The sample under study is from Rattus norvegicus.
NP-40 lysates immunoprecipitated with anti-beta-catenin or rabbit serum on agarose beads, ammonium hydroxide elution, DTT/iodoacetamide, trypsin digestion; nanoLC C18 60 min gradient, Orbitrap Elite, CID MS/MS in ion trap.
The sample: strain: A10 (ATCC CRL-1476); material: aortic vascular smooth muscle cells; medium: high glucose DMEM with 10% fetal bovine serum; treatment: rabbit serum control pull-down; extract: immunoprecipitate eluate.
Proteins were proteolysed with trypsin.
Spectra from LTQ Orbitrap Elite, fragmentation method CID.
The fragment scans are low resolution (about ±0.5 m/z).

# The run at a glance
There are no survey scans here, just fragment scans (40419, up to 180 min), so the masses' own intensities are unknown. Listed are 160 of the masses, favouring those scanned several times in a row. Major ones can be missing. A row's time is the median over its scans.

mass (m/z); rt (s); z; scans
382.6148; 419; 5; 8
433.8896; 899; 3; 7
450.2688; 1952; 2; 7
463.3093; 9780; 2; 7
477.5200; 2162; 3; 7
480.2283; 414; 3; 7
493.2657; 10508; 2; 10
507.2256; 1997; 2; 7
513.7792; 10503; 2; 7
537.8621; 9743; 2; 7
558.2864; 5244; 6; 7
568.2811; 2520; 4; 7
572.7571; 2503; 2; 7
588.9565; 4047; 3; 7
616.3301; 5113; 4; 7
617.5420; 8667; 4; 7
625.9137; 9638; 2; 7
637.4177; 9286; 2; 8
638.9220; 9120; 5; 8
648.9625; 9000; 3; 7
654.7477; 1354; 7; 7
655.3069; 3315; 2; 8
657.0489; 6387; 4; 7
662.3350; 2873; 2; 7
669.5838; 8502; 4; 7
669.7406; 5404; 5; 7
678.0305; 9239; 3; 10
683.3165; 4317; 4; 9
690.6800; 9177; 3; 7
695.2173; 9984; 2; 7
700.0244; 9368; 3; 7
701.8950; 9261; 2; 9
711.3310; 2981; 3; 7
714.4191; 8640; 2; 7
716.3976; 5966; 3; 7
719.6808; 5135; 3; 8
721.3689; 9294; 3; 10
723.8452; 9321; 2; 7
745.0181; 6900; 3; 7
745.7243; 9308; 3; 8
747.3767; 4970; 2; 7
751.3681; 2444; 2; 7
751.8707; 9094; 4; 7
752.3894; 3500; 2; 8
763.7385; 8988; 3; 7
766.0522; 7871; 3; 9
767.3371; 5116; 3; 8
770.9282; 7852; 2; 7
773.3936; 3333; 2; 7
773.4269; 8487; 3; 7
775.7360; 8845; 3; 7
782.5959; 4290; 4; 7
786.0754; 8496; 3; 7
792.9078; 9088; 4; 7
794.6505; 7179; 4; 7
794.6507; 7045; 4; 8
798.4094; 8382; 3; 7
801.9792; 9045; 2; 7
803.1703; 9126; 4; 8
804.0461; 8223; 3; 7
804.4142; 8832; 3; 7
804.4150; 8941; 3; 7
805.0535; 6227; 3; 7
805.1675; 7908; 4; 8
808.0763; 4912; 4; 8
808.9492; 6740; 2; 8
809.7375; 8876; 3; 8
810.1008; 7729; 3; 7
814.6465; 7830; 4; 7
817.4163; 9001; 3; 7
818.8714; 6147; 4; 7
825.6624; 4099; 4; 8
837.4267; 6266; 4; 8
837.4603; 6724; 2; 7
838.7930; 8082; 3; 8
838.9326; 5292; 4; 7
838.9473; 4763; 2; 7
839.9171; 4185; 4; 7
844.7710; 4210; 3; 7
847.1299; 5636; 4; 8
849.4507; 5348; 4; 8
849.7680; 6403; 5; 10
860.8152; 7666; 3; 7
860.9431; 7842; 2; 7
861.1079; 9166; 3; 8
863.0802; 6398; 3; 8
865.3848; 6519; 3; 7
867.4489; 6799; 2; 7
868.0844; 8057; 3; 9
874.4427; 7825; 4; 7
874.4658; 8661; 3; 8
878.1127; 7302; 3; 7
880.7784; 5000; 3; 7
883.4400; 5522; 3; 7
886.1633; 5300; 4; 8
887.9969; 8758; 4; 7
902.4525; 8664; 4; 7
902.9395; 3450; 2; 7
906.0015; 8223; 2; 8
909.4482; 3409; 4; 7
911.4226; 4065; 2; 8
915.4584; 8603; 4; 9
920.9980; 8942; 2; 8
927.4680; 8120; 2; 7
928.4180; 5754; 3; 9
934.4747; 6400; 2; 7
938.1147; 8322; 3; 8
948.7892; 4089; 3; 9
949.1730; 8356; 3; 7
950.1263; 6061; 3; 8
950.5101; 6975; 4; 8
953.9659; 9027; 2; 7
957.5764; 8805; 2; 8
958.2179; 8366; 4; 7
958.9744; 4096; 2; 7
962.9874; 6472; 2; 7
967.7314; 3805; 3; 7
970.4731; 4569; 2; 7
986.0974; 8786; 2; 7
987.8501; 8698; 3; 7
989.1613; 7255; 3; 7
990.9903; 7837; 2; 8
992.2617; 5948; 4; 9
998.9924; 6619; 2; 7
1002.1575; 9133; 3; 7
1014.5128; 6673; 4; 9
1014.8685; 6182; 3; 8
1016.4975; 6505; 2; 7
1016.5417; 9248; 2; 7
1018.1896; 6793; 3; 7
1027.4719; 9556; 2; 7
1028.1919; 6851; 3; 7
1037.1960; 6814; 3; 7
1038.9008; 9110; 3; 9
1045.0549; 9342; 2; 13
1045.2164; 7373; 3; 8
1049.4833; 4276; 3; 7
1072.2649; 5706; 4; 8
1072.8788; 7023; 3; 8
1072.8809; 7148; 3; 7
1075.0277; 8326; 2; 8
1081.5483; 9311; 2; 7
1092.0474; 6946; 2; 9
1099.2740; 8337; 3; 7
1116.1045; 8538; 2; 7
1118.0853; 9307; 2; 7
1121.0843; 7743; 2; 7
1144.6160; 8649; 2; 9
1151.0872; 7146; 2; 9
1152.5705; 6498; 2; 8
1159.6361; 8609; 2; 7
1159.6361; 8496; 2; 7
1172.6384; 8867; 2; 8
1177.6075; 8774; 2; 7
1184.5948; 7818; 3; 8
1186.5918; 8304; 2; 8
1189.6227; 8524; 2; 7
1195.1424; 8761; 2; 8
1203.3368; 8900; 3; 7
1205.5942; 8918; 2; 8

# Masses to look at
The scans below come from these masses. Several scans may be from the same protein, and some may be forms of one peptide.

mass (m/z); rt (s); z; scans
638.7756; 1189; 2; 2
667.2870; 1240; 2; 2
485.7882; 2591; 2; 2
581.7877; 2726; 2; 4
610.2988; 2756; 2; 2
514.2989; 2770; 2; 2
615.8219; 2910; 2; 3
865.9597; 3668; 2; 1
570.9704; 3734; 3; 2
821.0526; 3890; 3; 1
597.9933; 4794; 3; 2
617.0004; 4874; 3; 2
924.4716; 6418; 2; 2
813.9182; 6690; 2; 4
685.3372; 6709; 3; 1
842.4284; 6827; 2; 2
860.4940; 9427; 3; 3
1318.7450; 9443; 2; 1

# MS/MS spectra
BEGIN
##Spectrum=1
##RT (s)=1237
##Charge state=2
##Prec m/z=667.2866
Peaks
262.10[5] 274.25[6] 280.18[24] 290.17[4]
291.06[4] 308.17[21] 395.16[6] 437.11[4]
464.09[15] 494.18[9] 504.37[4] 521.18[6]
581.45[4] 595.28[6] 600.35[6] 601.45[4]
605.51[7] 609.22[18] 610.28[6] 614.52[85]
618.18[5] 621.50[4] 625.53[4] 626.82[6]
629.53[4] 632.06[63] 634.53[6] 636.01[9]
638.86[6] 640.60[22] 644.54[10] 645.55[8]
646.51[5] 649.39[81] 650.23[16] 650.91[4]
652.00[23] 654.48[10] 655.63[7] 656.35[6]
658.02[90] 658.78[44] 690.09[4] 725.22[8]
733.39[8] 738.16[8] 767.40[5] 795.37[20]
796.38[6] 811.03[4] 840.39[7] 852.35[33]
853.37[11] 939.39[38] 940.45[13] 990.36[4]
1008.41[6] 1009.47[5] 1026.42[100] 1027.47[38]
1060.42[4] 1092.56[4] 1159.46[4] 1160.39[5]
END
Assignment: [Carbamidomethyl]-SYSSGGEDGYVR (60%)
Source protein: Eukaryotic translation initiation factor 3 subunit I (Eif3i, B0BNA7), if the peptide is right
Assigned peaks:
- y2, 274.25
- y3, 437.11
- y4, 494.18
- y5, 609.22
- y7, 795.37
- y8, 852.35
- y9, 939.39
- y10, 1026.42
- y11(2+), 595.28
- b2, 308.17
- b3, 395.16
- b7, 725.22
- b8, 840.39
- b10, 1060.42
- b11, 1159.46
- y10-H2O, 1008.41
- b2-H2O, 290.17
- b4-H2O, 464.09
- b5-H2O, 521.18
- a2, 280.18
- precursor-H2O(2+), 658.02
- y5+i, 610.28
- y7+i, 796.38
- y8+i, 853.37
- y9+i, 940.45
- y10+i, 1027.47

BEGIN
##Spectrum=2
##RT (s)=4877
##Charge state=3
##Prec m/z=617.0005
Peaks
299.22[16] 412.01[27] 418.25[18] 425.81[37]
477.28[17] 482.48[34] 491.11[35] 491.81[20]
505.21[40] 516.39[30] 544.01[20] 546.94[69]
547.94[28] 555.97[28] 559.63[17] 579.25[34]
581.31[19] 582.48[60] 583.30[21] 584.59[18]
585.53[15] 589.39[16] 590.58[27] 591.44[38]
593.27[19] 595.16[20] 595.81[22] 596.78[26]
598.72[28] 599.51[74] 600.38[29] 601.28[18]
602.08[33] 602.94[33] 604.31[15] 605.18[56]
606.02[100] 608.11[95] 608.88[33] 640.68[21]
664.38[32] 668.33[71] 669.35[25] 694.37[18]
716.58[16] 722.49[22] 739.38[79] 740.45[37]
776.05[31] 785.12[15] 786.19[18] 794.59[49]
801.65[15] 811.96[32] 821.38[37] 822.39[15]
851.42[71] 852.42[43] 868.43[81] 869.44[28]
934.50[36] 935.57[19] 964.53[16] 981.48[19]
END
Assignment: [Carbamidomethyl]-QLYHLGVIEAYSGLTK (70%)
Source protein: ATP-dependent RNA helicase A (Dhx9, A0A8I6ABZ7), if the peptide is right
Assigned peaks:
- y4, 418.25
- y5, 505.21
- y6, 668.33
- y7, 739.38
- y14(2+), 776.05
- b2, 299.22
- b9(2+), 555.97
- b10(2+), 591.44
- b12(2+), 716.58
- b14(2+), 801.65
- b4-H2O, 581.31
- y9(2+) or b8(2+), 491.11
- y13(2+) or b5-H2O, 694.37
- y8 or b7, 868.43
- y9 or b8, 981.48
- y6+i, 669.35
- y7+i, 740.45

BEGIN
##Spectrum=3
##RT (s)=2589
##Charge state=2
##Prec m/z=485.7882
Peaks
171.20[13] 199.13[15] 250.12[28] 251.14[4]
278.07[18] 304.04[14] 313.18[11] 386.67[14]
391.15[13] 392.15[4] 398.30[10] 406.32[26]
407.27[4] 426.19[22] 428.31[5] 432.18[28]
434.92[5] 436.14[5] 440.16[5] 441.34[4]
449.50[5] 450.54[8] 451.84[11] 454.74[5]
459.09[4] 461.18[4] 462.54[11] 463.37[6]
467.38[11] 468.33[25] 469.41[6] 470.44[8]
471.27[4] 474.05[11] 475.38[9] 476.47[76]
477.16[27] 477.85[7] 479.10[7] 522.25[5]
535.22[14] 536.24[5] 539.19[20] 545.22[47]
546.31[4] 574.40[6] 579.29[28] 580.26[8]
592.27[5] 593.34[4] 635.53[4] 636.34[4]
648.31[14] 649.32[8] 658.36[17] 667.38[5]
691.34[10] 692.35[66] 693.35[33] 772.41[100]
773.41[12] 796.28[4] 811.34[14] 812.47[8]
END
Assignment: VVNLLQER (99%)
Source protein: SEC24 homolog A, COPII coat complex component (Sec24a, D3ZZA8)
Assigned peaks:
- y2, 304.04
- y3, 432.18
- y4, 545.22
- y5, 658.36
- y6, 772.41
- y6(2+), 386.67
- b2, 199.13
- b3, 313.18
- b4, 426.19
- b5, 539.19
- b6, 667.38
- b7, 796.28
- b5-NH3, 522.25
- a2, 171.20
- precursor-H2O(2+), 476.47
- y4+i, 546.31
- y6+i, 773.41

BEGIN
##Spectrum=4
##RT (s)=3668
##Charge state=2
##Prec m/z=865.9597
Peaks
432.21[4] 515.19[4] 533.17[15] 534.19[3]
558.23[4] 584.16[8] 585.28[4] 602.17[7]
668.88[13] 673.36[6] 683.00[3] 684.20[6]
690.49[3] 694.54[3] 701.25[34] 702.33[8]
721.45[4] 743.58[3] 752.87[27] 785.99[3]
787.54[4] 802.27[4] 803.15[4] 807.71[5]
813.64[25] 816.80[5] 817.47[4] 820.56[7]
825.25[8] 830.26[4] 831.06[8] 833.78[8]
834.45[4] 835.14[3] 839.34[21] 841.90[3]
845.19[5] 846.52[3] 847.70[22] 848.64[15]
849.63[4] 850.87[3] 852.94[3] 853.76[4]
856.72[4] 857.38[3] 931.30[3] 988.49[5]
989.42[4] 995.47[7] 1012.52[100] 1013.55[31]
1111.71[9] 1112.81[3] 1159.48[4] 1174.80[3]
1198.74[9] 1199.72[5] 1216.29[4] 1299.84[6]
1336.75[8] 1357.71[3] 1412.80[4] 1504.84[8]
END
Assignment: [Carbamidomethyl]-C[Carbamidomethyl]TLTSVPQTQALLNK (65%)
Source protein: SEC24 homolog A, COPII coat complex component (Sec24a, D3ZZA8), if the peptide is right
Assigned peaks:
- y5, 558.23
- y7, 787.54
- y9, 1012.52
- y10, 1111.71
- y11, 1198.74
- y12, 1299.84
- y13, 1412.80
- b3, 432.21
- b4, 533.17
- b12, 1357.71
- b4-H2O, 515.19
- b5-H2O, 602.17
- b6-H2O, 701.25
- b4+i, 534.19
- b6-H2O+i, 702.33
- y9+i, 1013.55
- y10+i, 1112.81
- y11+i, 1199.72

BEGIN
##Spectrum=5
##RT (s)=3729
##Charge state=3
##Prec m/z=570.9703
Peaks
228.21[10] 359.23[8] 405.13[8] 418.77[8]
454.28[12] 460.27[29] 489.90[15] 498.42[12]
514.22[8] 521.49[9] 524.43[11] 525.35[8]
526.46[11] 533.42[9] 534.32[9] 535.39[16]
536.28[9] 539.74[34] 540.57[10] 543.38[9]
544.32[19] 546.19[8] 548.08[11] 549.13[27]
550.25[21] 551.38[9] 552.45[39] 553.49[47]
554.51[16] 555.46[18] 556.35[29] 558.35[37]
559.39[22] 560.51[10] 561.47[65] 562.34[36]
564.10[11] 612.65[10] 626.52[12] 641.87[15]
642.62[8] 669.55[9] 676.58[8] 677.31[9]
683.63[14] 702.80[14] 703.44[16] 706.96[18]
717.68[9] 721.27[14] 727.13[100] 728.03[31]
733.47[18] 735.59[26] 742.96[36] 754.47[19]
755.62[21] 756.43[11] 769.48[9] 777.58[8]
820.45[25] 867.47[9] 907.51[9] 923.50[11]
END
Assignment: [Carbamidomethyl]-LQISHEAAAC[Carbamidomethyl]ITALR (35%)
Source protein: ATP-dependent RNA helicase A (Dhx9, A0A8I6ABZ7), if the peptide is right
Assigned peaks:
- y3, 359.23
- y4, 460.27
- y6, 733.47
- y13(2+), 706.96
- b7(2+), 418.77
- b8, 907.51
- b8(2+), 454.28
- b9(2+), 489.90
- b11(2+), 626.52
- y5-NH3, 556.35

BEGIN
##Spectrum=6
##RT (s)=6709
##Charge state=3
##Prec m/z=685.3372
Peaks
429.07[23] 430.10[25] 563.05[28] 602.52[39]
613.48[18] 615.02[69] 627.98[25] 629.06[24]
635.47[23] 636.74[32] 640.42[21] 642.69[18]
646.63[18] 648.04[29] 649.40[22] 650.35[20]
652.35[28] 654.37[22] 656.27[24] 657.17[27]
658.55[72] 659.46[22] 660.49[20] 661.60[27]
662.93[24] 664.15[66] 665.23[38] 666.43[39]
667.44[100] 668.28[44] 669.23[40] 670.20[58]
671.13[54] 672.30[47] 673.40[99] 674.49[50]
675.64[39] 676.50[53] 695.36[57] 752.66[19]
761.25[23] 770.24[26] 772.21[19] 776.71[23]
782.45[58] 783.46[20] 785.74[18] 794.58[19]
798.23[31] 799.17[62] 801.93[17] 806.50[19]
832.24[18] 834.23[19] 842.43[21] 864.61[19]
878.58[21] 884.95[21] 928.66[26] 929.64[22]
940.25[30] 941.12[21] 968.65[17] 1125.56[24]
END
Assignment: [Carbamidomethyl]-ATENDIYNFFSPLNPVR (35%)
Source protein: Heterogeneous nuclear ribonucleoprotein H (Hnrnph1, Q8VHV7) (or a close relative), if the peptide is right
Assigned peaks:
- y6, 695.36
- y7, 782.45
- b9, 1125.56
- b10(2+), 636.74
- b13(2+), 785.74
- b14(2+), 842.43
- b16(2+), 940.25
- b10-H2O(2+), 627.98
- y7+i, 783.46

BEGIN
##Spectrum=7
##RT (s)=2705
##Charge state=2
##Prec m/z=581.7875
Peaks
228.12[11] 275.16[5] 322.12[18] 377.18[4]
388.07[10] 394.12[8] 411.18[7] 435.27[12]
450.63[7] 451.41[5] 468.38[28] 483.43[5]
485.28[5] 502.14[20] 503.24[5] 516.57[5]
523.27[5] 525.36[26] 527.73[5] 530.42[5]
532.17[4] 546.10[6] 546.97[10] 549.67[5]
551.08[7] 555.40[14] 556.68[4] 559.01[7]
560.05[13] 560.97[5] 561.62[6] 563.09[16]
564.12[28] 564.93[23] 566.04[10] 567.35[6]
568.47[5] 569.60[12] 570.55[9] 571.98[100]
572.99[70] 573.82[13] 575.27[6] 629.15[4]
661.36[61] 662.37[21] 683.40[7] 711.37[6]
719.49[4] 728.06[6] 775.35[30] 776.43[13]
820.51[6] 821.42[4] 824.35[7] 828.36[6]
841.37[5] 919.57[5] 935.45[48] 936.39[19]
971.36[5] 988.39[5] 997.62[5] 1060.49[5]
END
Assignment: LNC[Carbamidomethyl]NPELFR (99%)
Source protein: SEC24 homolog A, COPII coat complex component (Sec24a, D3ZZA8)
Assigned peaks:
- y2, 322.12
- y3, 435.27
- y4, 564.12
- y5, 661.36
- y6, 775.35
- y7, 935.45
- y7(2+), 468.38
- y8(2+), 525.36
- b2, 228.12
- b3, 388.07
- b4, 502.14
- b7, 841.37
- b8, 988.39
- b7-NH3, 824.35
- b8-NH3, 971.36
- b4+i, 503.24
- y5+i, 662.37
- y6+i, 776.43
- y7+i, 936.39

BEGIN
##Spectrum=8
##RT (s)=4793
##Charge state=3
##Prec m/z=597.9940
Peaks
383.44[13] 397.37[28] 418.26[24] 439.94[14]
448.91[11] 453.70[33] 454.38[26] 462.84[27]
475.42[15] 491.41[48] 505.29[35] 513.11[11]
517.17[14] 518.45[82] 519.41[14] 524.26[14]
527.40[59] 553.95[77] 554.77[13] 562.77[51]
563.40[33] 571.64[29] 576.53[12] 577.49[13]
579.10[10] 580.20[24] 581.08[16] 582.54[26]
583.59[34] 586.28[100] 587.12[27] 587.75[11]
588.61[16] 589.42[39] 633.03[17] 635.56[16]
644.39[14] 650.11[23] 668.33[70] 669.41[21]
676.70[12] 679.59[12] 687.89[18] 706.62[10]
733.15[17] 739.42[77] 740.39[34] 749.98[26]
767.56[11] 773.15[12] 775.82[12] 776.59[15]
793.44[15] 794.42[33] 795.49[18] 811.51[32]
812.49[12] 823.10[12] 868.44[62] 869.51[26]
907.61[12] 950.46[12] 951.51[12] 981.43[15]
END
Assignment: QLYHLGVIEAYSGLTK (99%)
Source protein: ATP-dependent RNA helicase A (Dhx9, A0A8I6ABZ7)
Assigned peaks:
- y4, 418.26
- y5, 505.29
- y6, 668.33
- y7, 739.42
- y8, 868.44
- y9(2+), 491.41
- y14(2+), 775.82
- b7, 811.51
- b8(2+), 462.84
- b9(2+), 527.40
- b10(2+), 562.77
- b11(2+), 644.39
- b12(2+), 687.89
- b14(2+), 773.15
- b4-H2O, 524.26
- b7-H2O, 793.44
- b7-NH3, 794.42
- b9-H2O(2+), 518.45
- b10-H2O(2+), 553.95
- y6+i, 669.41
- y7+i, 740.39
- b7-NH3+i, 795.49
- b7+i, 812.49
- y8+i, 869.51

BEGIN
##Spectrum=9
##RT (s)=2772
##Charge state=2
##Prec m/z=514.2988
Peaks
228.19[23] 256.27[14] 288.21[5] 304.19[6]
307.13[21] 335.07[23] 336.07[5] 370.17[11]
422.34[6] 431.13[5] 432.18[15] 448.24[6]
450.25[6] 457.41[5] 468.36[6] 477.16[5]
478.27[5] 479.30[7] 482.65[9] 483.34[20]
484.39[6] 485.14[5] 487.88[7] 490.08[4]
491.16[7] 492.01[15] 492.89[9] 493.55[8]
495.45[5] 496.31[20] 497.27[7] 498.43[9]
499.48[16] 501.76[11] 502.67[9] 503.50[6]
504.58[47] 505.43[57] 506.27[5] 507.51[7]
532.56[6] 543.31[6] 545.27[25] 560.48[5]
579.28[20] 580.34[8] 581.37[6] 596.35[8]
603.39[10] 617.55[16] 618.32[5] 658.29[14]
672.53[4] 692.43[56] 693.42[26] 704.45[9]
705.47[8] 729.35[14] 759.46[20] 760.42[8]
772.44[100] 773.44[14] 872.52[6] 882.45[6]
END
Relative to scan 3, this peptide measures about 57.02 Da heavier. The peaks in common include that scan's y2, y3, y4, y5 and y6. Moved by the same mass: that scan's b2 to 256.27, b3 to 370.17, b4 to 483.34, b5 to 596.35.
Assignment: [Carbamidomethyl]-VVNLLQER (65%)
Source protein: SEC24 homolog A, COPII coat complex component (Sec24a, D3ZZA8), if the peptide is right
Assigned peaks:
- y2, 304.19
- y3, 432.18
- y4, 545.27
- y5, 658.29
- y6, 772.44
- b2, 256.27
- b3, 370.17
- b4, 483.34
- b5, 596.35
- b5-NH3, 579.28
- a2, 228.19
- precursor-H2O(2+), 505.43
- b4+i, 484.39
- b5-NH3+i, 580.34
- y6+i, 773.44

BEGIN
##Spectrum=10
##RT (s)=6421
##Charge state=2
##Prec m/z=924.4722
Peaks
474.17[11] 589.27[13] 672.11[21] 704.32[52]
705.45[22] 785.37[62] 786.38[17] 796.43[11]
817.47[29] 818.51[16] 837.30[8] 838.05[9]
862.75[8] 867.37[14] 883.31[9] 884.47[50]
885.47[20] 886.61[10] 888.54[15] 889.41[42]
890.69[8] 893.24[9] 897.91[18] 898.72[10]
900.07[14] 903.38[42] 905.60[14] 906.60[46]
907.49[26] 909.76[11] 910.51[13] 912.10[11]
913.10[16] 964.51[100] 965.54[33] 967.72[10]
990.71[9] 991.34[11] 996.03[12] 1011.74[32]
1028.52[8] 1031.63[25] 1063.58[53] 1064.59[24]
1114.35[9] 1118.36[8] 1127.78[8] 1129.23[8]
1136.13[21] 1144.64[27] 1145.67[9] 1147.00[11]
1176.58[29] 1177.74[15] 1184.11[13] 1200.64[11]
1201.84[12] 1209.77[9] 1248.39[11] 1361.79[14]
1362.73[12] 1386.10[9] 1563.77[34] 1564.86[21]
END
Assignment: [Carbamidomethyl]-VQSDGQIVFIDDWIR (75%)
Source protein: ATP-dependent RNA helicase A (Dhx9, A0A8I6ABZ7), if the peptide is right
Assigned peaks:
- y3, 474.17
- y4, 589.27
- y5, 704.32
- y6, 817.47
- y7, 964.51
- y8, 1063.58
- y9, 1176.58
- y11, 1361.79
- y13, 1563.77
- b7, 785.37
- b8, 884.47
- b9, 1031.63
- b10, 1144.64
- b8-NH3, 867.37
- b10-NH3, 1127.78
- y5+i, 705.45
- b7+i, 786.38
- y6+i, 818.51
- b8+i, 885.47
- y7+i, 965.54
- y8+i, 1064.59
- b10+i, 1145.67
- y9+i, 1177.74
- y11+i, 1362.73
- y13+i, 1564.86

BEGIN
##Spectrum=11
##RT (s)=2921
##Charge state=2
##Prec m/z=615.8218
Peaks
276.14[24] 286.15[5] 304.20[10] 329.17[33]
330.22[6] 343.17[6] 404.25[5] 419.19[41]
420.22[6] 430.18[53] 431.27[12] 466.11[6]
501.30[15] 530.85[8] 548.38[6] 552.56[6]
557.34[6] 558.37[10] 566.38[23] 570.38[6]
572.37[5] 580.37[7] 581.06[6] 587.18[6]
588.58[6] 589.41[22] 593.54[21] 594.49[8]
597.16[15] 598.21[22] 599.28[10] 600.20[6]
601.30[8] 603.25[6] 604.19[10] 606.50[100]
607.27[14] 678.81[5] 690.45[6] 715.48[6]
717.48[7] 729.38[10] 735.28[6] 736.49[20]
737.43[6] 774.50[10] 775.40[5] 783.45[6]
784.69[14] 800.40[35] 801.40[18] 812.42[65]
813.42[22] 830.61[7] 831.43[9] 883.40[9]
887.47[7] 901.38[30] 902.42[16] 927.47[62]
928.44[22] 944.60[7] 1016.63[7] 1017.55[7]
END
Assignment: [Carbamidomethyl]-VFDPVPDGVTK (35%)
Source protein: ATP-dependent RNA helicase A (Dhx9, A0A8I6ABZ7), if the peptide is right
Assigned peaks:
- y4, 404.25
- y7, 715.48
- y8, 812.42
- y9, 927.47
- b2, 304.20
- b3, 419.19
- y3-H2O, 329.17
- y5-H2O, 501.30
- b2-H2O, 286.15
- b5-H2O, 597.16
- a2, 276.14
- precursor-H2O(2+), 606.50
- b3+i, 420.22
- y8+i, 813.42
- y9+i, 928.44

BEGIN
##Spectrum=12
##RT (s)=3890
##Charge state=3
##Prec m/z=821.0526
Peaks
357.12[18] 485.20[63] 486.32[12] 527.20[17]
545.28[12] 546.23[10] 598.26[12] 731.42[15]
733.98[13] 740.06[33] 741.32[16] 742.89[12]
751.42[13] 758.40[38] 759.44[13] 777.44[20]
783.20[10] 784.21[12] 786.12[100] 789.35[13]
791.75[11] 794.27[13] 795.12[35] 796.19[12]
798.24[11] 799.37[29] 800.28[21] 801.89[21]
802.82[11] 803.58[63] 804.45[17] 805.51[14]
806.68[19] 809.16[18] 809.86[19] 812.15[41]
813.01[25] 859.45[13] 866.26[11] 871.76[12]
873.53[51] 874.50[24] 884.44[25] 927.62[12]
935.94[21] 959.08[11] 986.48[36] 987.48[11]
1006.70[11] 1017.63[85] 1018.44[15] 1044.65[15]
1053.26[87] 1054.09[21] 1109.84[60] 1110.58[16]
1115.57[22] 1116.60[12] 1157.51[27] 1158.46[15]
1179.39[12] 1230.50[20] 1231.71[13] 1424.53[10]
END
Assignment: NELAYQM[Oxidation]EQDHNLQSVLQER (99%)
Source protein: ATP-dependent RNA helicase A (Dhx9, A0A8I6ABZ7)
Assigned peaks:
- y4, 545.28
- y6, 731.42
- y7, 859.45
- y12(2+), 733.98
- y14(2+), 871.76
- y15(2+), 935.94
- y16(2+), 1017.63
- y17(2+), 1053.26
- y18(2+), 1109.84
- y18(3+), 740.06
- y19(3+), 783.20
- b3, 357.12
- b13(2+), 801.89
- b16(2+), 959.08
- b17-H2O(2+), 1006.70
- b7 or b14(2+), 866.26

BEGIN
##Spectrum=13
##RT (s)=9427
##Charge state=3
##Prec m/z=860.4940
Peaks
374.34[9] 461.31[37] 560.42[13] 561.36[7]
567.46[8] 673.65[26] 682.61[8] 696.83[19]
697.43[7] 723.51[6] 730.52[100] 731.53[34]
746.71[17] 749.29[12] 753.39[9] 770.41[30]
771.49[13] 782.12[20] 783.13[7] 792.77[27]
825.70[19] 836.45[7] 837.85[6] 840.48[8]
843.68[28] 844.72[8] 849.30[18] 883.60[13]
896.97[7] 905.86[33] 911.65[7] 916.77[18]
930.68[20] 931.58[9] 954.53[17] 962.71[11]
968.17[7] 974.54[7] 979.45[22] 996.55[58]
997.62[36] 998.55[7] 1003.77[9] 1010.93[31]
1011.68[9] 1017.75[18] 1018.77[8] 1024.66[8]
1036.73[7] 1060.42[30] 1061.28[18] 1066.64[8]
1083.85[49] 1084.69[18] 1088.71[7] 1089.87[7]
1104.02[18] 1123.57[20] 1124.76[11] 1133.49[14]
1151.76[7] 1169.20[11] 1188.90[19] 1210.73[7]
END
Assignment: DQAVENILLSPLVVASSLGLVSLGGK (99%)
Source protein: Serpin H1 (Serpinh1, P29457)
Assigned peaks:
- y4, 374.34
- y5, 461.31
- y6, 560.42
- y7, 673.65
- y8, 730.52
- y9, 843.68
- y10, 930.68
- y11, 1017.75
- y12, 1088.71
- y16(2+), 749.29
- y17(2+), 792.77
- y18(2+), 849.30
- y19(2+), 905.86
- y22(2+), 1083.85
- y23(2+), 1133.49
- b7, 770.41
- b8, 883.60
- b9, 996.55
- b13(2+), 696.83
- b14(2+), 746.71
- b15(2+), 782.12
- b19(2+), 954.53
- b20(2+), 1010.93
- b21(2+), 1060.42
- b22(2+), 1104.02
- b24(2+), 1188.90
- b7-NH3, 753.39
- b10-NH3, 1066.64
- b18-H2O(2+), 916.77
- b16(2+) or y9-H2O, 825.70
- y8+i, 731.53
- b7+i, 771.49
- y9+i, 844.72
- y10+i, 931.58
- b9+i, 997.62
- y11+i, 1018.77

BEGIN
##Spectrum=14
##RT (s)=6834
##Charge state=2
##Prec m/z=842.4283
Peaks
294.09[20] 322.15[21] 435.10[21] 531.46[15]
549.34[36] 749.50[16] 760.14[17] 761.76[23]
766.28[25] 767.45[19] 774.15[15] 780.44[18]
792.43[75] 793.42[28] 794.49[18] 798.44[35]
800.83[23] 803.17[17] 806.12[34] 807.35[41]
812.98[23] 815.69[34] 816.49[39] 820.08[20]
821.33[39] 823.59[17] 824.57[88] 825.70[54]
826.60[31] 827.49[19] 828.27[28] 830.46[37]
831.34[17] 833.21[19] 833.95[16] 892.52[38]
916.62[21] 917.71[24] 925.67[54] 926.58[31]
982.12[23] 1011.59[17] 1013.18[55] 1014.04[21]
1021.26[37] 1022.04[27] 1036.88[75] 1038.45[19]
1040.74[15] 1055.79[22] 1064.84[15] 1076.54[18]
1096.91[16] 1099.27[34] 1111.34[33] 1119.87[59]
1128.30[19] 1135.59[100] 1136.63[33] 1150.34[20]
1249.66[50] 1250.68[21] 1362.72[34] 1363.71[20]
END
Assignment: [Carbamidomethyl]-TYINPFVNFLDQR (65%)
Source protein: SEC24 homolog A, COPII coat complex component (Sec24a, D3ZZA8), if the peptide is right
Assigned peaks:
- y4, 531.46
- y6, 792.43
- y8, 1038.45
- y9, 1135.59
- y10, 1249.66
- y11, 1362.72
- b2, 322.15
- b4, 549.34
- b6, 793.42
- b7, 892.52
- a2, 294.09
- b6+i, 794.49
- y9+i, 1136.63
- y10+i, 1250.68

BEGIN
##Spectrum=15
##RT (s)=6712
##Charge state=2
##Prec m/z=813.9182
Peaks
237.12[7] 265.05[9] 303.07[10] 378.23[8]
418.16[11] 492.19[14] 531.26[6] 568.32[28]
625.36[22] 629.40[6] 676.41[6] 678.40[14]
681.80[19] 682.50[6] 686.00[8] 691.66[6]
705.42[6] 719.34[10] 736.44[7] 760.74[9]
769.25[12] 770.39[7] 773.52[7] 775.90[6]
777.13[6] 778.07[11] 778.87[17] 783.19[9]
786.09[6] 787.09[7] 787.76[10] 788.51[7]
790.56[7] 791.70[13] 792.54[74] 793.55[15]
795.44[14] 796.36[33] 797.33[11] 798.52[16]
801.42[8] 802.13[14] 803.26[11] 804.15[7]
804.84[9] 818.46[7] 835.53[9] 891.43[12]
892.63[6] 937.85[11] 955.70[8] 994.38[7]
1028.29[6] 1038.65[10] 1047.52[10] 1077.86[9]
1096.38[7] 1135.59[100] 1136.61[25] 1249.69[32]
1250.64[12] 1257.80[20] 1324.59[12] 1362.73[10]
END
Assignment: TYINPFVNFLDQR (99%)
Source protein: SEC24 homolog A, COPII coat complex component (Sec24a, D3ZZA8)
Assigned peaks:
- y2, 303.07
- y3, 418.16
- y4, 531.26
- y5, 678.40
- y6, 792.54
- y7, 891.43
- y8, 1038.65
- y9, 1135.59
- y9(2+), 568.32
- y10, 1249.69
- y10(2+), 625.36
- y11, 1362.73
- y11(2+), 681.80
- b2, 265.05
- b3, 378.23
- b4, 492.19
- b6, 736.44
- b7, 835.53
- b11, 1324.59
- b6-NH3, 719.34
- b7-NH3, 818.46
- a2, 237.12
- precursor-H2O(2+), 804.84
- y6+i, 793.55
- y9+i, 1136.61
- y10+i, 1250.64

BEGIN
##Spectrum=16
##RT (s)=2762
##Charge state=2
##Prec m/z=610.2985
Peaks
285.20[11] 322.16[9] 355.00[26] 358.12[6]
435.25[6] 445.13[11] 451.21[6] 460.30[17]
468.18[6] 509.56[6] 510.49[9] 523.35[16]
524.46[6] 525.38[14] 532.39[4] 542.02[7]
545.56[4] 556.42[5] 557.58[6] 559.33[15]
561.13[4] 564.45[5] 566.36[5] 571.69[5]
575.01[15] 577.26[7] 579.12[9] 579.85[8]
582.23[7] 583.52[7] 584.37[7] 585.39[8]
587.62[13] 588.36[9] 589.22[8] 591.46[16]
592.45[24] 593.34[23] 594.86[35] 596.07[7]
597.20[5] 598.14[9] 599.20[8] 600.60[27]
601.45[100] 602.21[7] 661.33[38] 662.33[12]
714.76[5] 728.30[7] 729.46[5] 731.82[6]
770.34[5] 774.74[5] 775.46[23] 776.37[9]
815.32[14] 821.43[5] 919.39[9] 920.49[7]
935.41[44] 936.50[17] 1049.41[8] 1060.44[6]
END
Against scan 7, the neutral mass is about 57.02 Da heavier. The peaks in common include that scan's y2, y3, y5, y6, y7, y7(2+) and y8(2+). Moved by the same mass: scan 7's b2 to 285.20, b3 to 445.13, b4 to 559.33.
Assignment: [Carbamidomethyl]-LNC[Carbamidomethyl]NPELFR (85%)
Source protein: SEC24 homolog A, COPII coat complex component (Sec24a, D3ZZA8)
Assigned peaks:
- y2, 322.16
- y3, 435.25
- y5, 661.33
- y6, 775.46
- y7, 935.41
- y7(2+), 468.18
- y8, 1049.41
- y8(2+), 525.38
- b2, 285.20
- b3, 445.13
- b4, 559.33
- precursor-H2O(2+), 601.45
- y5+i, 662.33
- y6+i, 776.37
- y7+i, 936.50

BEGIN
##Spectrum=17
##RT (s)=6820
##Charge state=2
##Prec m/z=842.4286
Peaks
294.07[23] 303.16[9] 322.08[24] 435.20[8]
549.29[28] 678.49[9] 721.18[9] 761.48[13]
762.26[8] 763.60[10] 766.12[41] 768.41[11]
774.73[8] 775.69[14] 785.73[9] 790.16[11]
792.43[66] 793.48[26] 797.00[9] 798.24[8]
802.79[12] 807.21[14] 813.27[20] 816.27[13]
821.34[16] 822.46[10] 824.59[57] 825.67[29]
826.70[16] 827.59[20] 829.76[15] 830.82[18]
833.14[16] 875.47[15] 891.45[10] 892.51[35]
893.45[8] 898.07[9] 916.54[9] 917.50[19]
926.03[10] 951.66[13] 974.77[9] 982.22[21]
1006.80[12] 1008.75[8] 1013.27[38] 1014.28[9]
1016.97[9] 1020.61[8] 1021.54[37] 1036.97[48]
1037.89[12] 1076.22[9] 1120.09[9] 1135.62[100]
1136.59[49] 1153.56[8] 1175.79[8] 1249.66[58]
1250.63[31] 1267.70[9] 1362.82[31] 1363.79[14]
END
Relative to scan 15, the neutral mass is about 57.02 Da heavier. Recurring here: scan 15's y2, y5, y6, y7, y9, y10 and y11. Shifted by that mass: scan 15's b2 to 322.08, b3 to 435.20, b4 to 549.29, b7 to 892.51.
Assignment: [Carbamidomethyl]-TYINPFVNFLDQR (80%)
Source protein: SEC24 homolog A, COPII coat complex component (Sec24a, D3ZZA8), if the peptide is right
Assigned peaks:
- y2, 303.16
- y5, 678.49
- y6, 792.43
- y7, 891.45
- y9, 1135.62
- y10, 1249.66
- y11, 1362.82
- y12(2+), 763.60
- b2, 322.08
- b3, 435.20
- b4, 549.29
- b7, 892.51
- b9, 1153.56
- y8-H2O, 1020.61
- y8-NH3, 1021.54
- b7-NH3, 875.47
- b7+i, 893.45
- y9+i, 1136.59
- y10+i, 1250.63
- y11+i, 1363.79

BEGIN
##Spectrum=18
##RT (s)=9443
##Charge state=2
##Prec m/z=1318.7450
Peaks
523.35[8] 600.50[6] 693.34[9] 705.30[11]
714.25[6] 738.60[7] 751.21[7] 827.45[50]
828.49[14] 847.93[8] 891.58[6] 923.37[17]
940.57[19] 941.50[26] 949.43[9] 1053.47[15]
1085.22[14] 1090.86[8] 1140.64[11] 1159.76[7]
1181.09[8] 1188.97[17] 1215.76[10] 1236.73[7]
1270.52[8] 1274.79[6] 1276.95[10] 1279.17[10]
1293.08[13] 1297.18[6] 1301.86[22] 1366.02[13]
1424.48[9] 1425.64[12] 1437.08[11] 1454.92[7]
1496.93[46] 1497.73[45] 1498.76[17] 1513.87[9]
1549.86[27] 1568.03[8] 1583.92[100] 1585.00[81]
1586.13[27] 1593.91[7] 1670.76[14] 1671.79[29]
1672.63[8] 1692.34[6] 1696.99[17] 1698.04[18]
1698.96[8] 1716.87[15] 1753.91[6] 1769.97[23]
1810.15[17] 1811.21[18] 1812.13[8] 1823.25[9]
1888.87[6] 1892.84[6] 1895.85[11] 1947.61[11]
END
Assignment: [Carbamidomethyl]-DQAVENILLSPLVVASSLGLVSLGGK (35%)
Source protein: Serpin H1 (Serpinh1, P29457), if the peptide is right
Assigned peaks:
- y16, 1496.93
- y17, 1583.92
- y18, 1696.99
- y19, 1810.15
- b6, 714.25
- b7, 827.45
- b8, 940.57
- b9, 1053.47
- b10, 1140.64
- y24-H2O(2+), 1159.76
- b8-NH3, 923.37
- b7+i, 828.49
- y16+i, 1497.73
- y17+i, 1585.00
- y18+i, 1698.04
- y19+i, 1811.21

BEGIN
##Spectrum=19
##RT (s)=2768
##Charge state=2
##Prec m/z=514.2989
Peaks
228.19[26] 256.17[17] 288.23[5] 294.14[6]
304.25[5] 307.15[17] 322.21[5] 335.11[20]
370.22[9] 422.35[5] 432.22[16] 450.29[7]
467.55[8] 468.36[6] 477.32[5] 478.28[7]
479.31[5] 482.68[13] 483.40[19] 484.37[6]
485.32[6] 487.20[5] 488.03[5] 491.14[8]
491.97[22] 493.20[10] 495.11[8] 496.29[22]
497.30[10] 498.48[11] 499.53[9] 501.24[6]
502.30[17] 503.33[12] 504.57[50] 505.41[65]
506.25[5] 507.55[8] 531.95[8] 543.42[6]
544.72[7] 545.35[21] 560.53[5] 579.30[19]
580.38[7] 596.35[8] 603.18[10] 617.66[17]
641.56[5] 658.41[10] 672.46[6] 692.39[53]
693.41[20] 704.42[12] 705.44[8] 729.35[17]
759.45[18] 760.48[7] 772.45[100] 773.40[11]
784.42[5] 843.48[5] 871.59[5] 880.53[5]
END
Relative to scan 3, this peptide measures about 57.02 Da heavier. The peaks in common include scan 3's y2, y3, y4, y5 and y6. Moved by the same mass: that scan's b2 to 256.17, b3 to 370.22, b4 to 483.40, b5 to 596.35.
Assignment: [Carbamidomethyl]-VVNLLQER (80%)
Source protein: SEC24 homolog A, COPII coat complex component (Sec24a, D3ZZA8), if the peptide is right
Assigned peaks:
- y2, 304.25
- y3, 432.22
- y4, 545.35
- y5, 658.41
- y6, 772.45
- y7, 871.59
- b2, 256.17
- b3, 370.22
- b4, 483.40
- b5, 596.35
- b5-NH3, 579.30
- a2, 228.19
- precursor-H2O(2+), 505.41
- b4+i, 484.37
- b5-NH3+i, 580.38
- y6+i, 773.40

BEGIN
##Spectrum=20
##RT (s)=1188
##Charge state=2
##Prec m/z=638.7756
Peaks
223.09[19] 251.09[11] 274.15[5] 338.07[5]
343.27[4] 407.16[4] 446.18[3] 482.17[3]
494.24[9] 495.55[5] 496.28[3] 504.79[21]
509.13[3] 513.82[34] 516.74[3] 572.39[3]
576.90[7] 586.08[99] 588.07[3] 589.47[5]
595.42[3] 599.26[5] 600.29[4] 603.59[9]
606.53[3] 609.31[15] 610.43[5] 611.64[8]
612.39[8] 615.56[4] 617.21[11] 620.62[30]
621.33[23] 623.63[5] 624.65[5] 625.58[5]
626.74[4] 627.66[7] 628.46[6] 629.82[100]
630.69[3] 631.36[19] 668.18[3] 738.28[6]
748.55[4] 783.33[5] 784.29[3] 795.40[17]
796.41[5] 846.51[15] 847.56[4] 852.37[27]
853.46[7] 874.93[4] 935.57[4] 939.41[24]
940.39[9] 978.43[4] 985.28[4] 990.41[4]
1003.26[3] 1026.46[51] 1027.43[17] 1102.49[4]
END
Assignment: SYSSGGEDGYVR (99%)
Source protein: Eukaryotic translation initiation factor 3 subunit I (Eif3i, B0BNA7)
Assigned peaks:
- y2, 274.15
- y4, 494.24
- y5, 609.31
- y6, 738.28
- y7, 795.40
- y8, 852.37
- y9, 939.41
- y10, 1026.46
- y10(2+), 513.82
- b2, 251.09
- b3, 338.07
- b5, 482.17
- b7, 668.18
- b8, 783.33
- b10, 1003.26
- b11, 1102.49
- y10-H2O(2+), 504.79
- b4-H2O, 407.16
- b10-H2O, 985.28
- a2, 223.09
- precursor-H2O(2+), 629.82
- y5+i, 610.43
- b8+i, 784.29
- y7+i, 796.41
- y8+i, 853.46
- y9+i, 940.39
- y10+i, 1027.43

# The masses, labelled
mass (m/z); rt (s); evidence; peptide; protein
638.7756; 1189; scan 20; SYSSGGEDGYVR; Eif3i
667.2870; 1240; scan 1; [Carbamidomethyl]-SYSSGGEDGYVR (uncertain); Eif3i, if the peptide is right
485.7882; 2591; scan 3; VVNLLQER; Sec24a
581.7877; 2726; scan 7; LNC[Carbamidomethyl]NPELFR; Sec24a
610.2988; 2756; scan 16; [Carbamidomethyl]-LNC[Carbamidomethyl]NPELFR; Sec24a
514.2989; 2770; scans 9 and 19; [Carbamidomethyl]-VVNLLQER (uncertain); Sec24a, if the peptide is right
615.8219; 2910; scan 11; [Carbamidomethyl]-VFDPVPDGVTK (only a guess); Dhx9, if the peptide is right
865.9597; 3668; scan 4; [Carbamidomethyl]-C[Carbamidomethyl]TLTSVPQTQALLNK (uncertain); Sec24a, if the peptide is right
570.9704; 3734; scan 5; [Carbamidomethyl]-LQISHEAAAC[Carbamidomethyl]ITALR (only a guess); Dhx9, if the peptide is right
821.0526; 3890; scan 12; NELAYQM[Oxidation]EQDHNLQSVLQER; Dhx9
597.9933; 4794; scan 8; QLYHLGVIEAYSGLTK; Dhx9
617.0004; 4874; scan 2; [Carbamidomethyl]-QLYHLGVIEAYSGLTK (uncertain); Dhx9, if the peptide is right
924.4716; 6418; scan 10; [Carbamidomethyl]-VQSDGQIVFIDDWIR (uncertain); Dhx9, if the peptide is right
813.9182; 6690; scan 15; TYINPFVNFLDQR; Sec24a
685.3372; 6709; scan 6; [Carbamidomethyl]-ATENDIYNFFSPLNPVR (only a guess); Hnrnph1 (or a close relative), if the peptide is right
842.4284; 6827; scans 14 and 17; [Carbamidomethyl]-TYINPFVNFLDQR (uncertain); Sec24a, if the peptide is right
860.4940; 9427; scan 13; DQAVENILLSPLVVASSLGLVSLGGK; Serpinh1
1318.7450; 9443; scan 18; [Carbamidomethyl]-DQAVENILLSPLVVASSLGLVSLGGK (only a guess); Serpinh1, if the peptide is right

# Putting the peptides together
- Scans 3, 7, 15 and 16: 3 peptides of SEC24 homolog A, COPII coat complex component (Sec24a, D3ZZA8). These scans cover residues 346-353, 375-383 and 432-444 of its 1089 residues. Scans 4, 9, 14, 17 and 19 may belong here too.
- Scans 8 and 12: 2 peptides of ATP-dependent RNA helicase A (Dhx9, A0A8I6ABZ7). These scans cover residues 252-267 and 369-388 of its 1392 residues. Scans 2, 5, 10 and 11 may belong here too.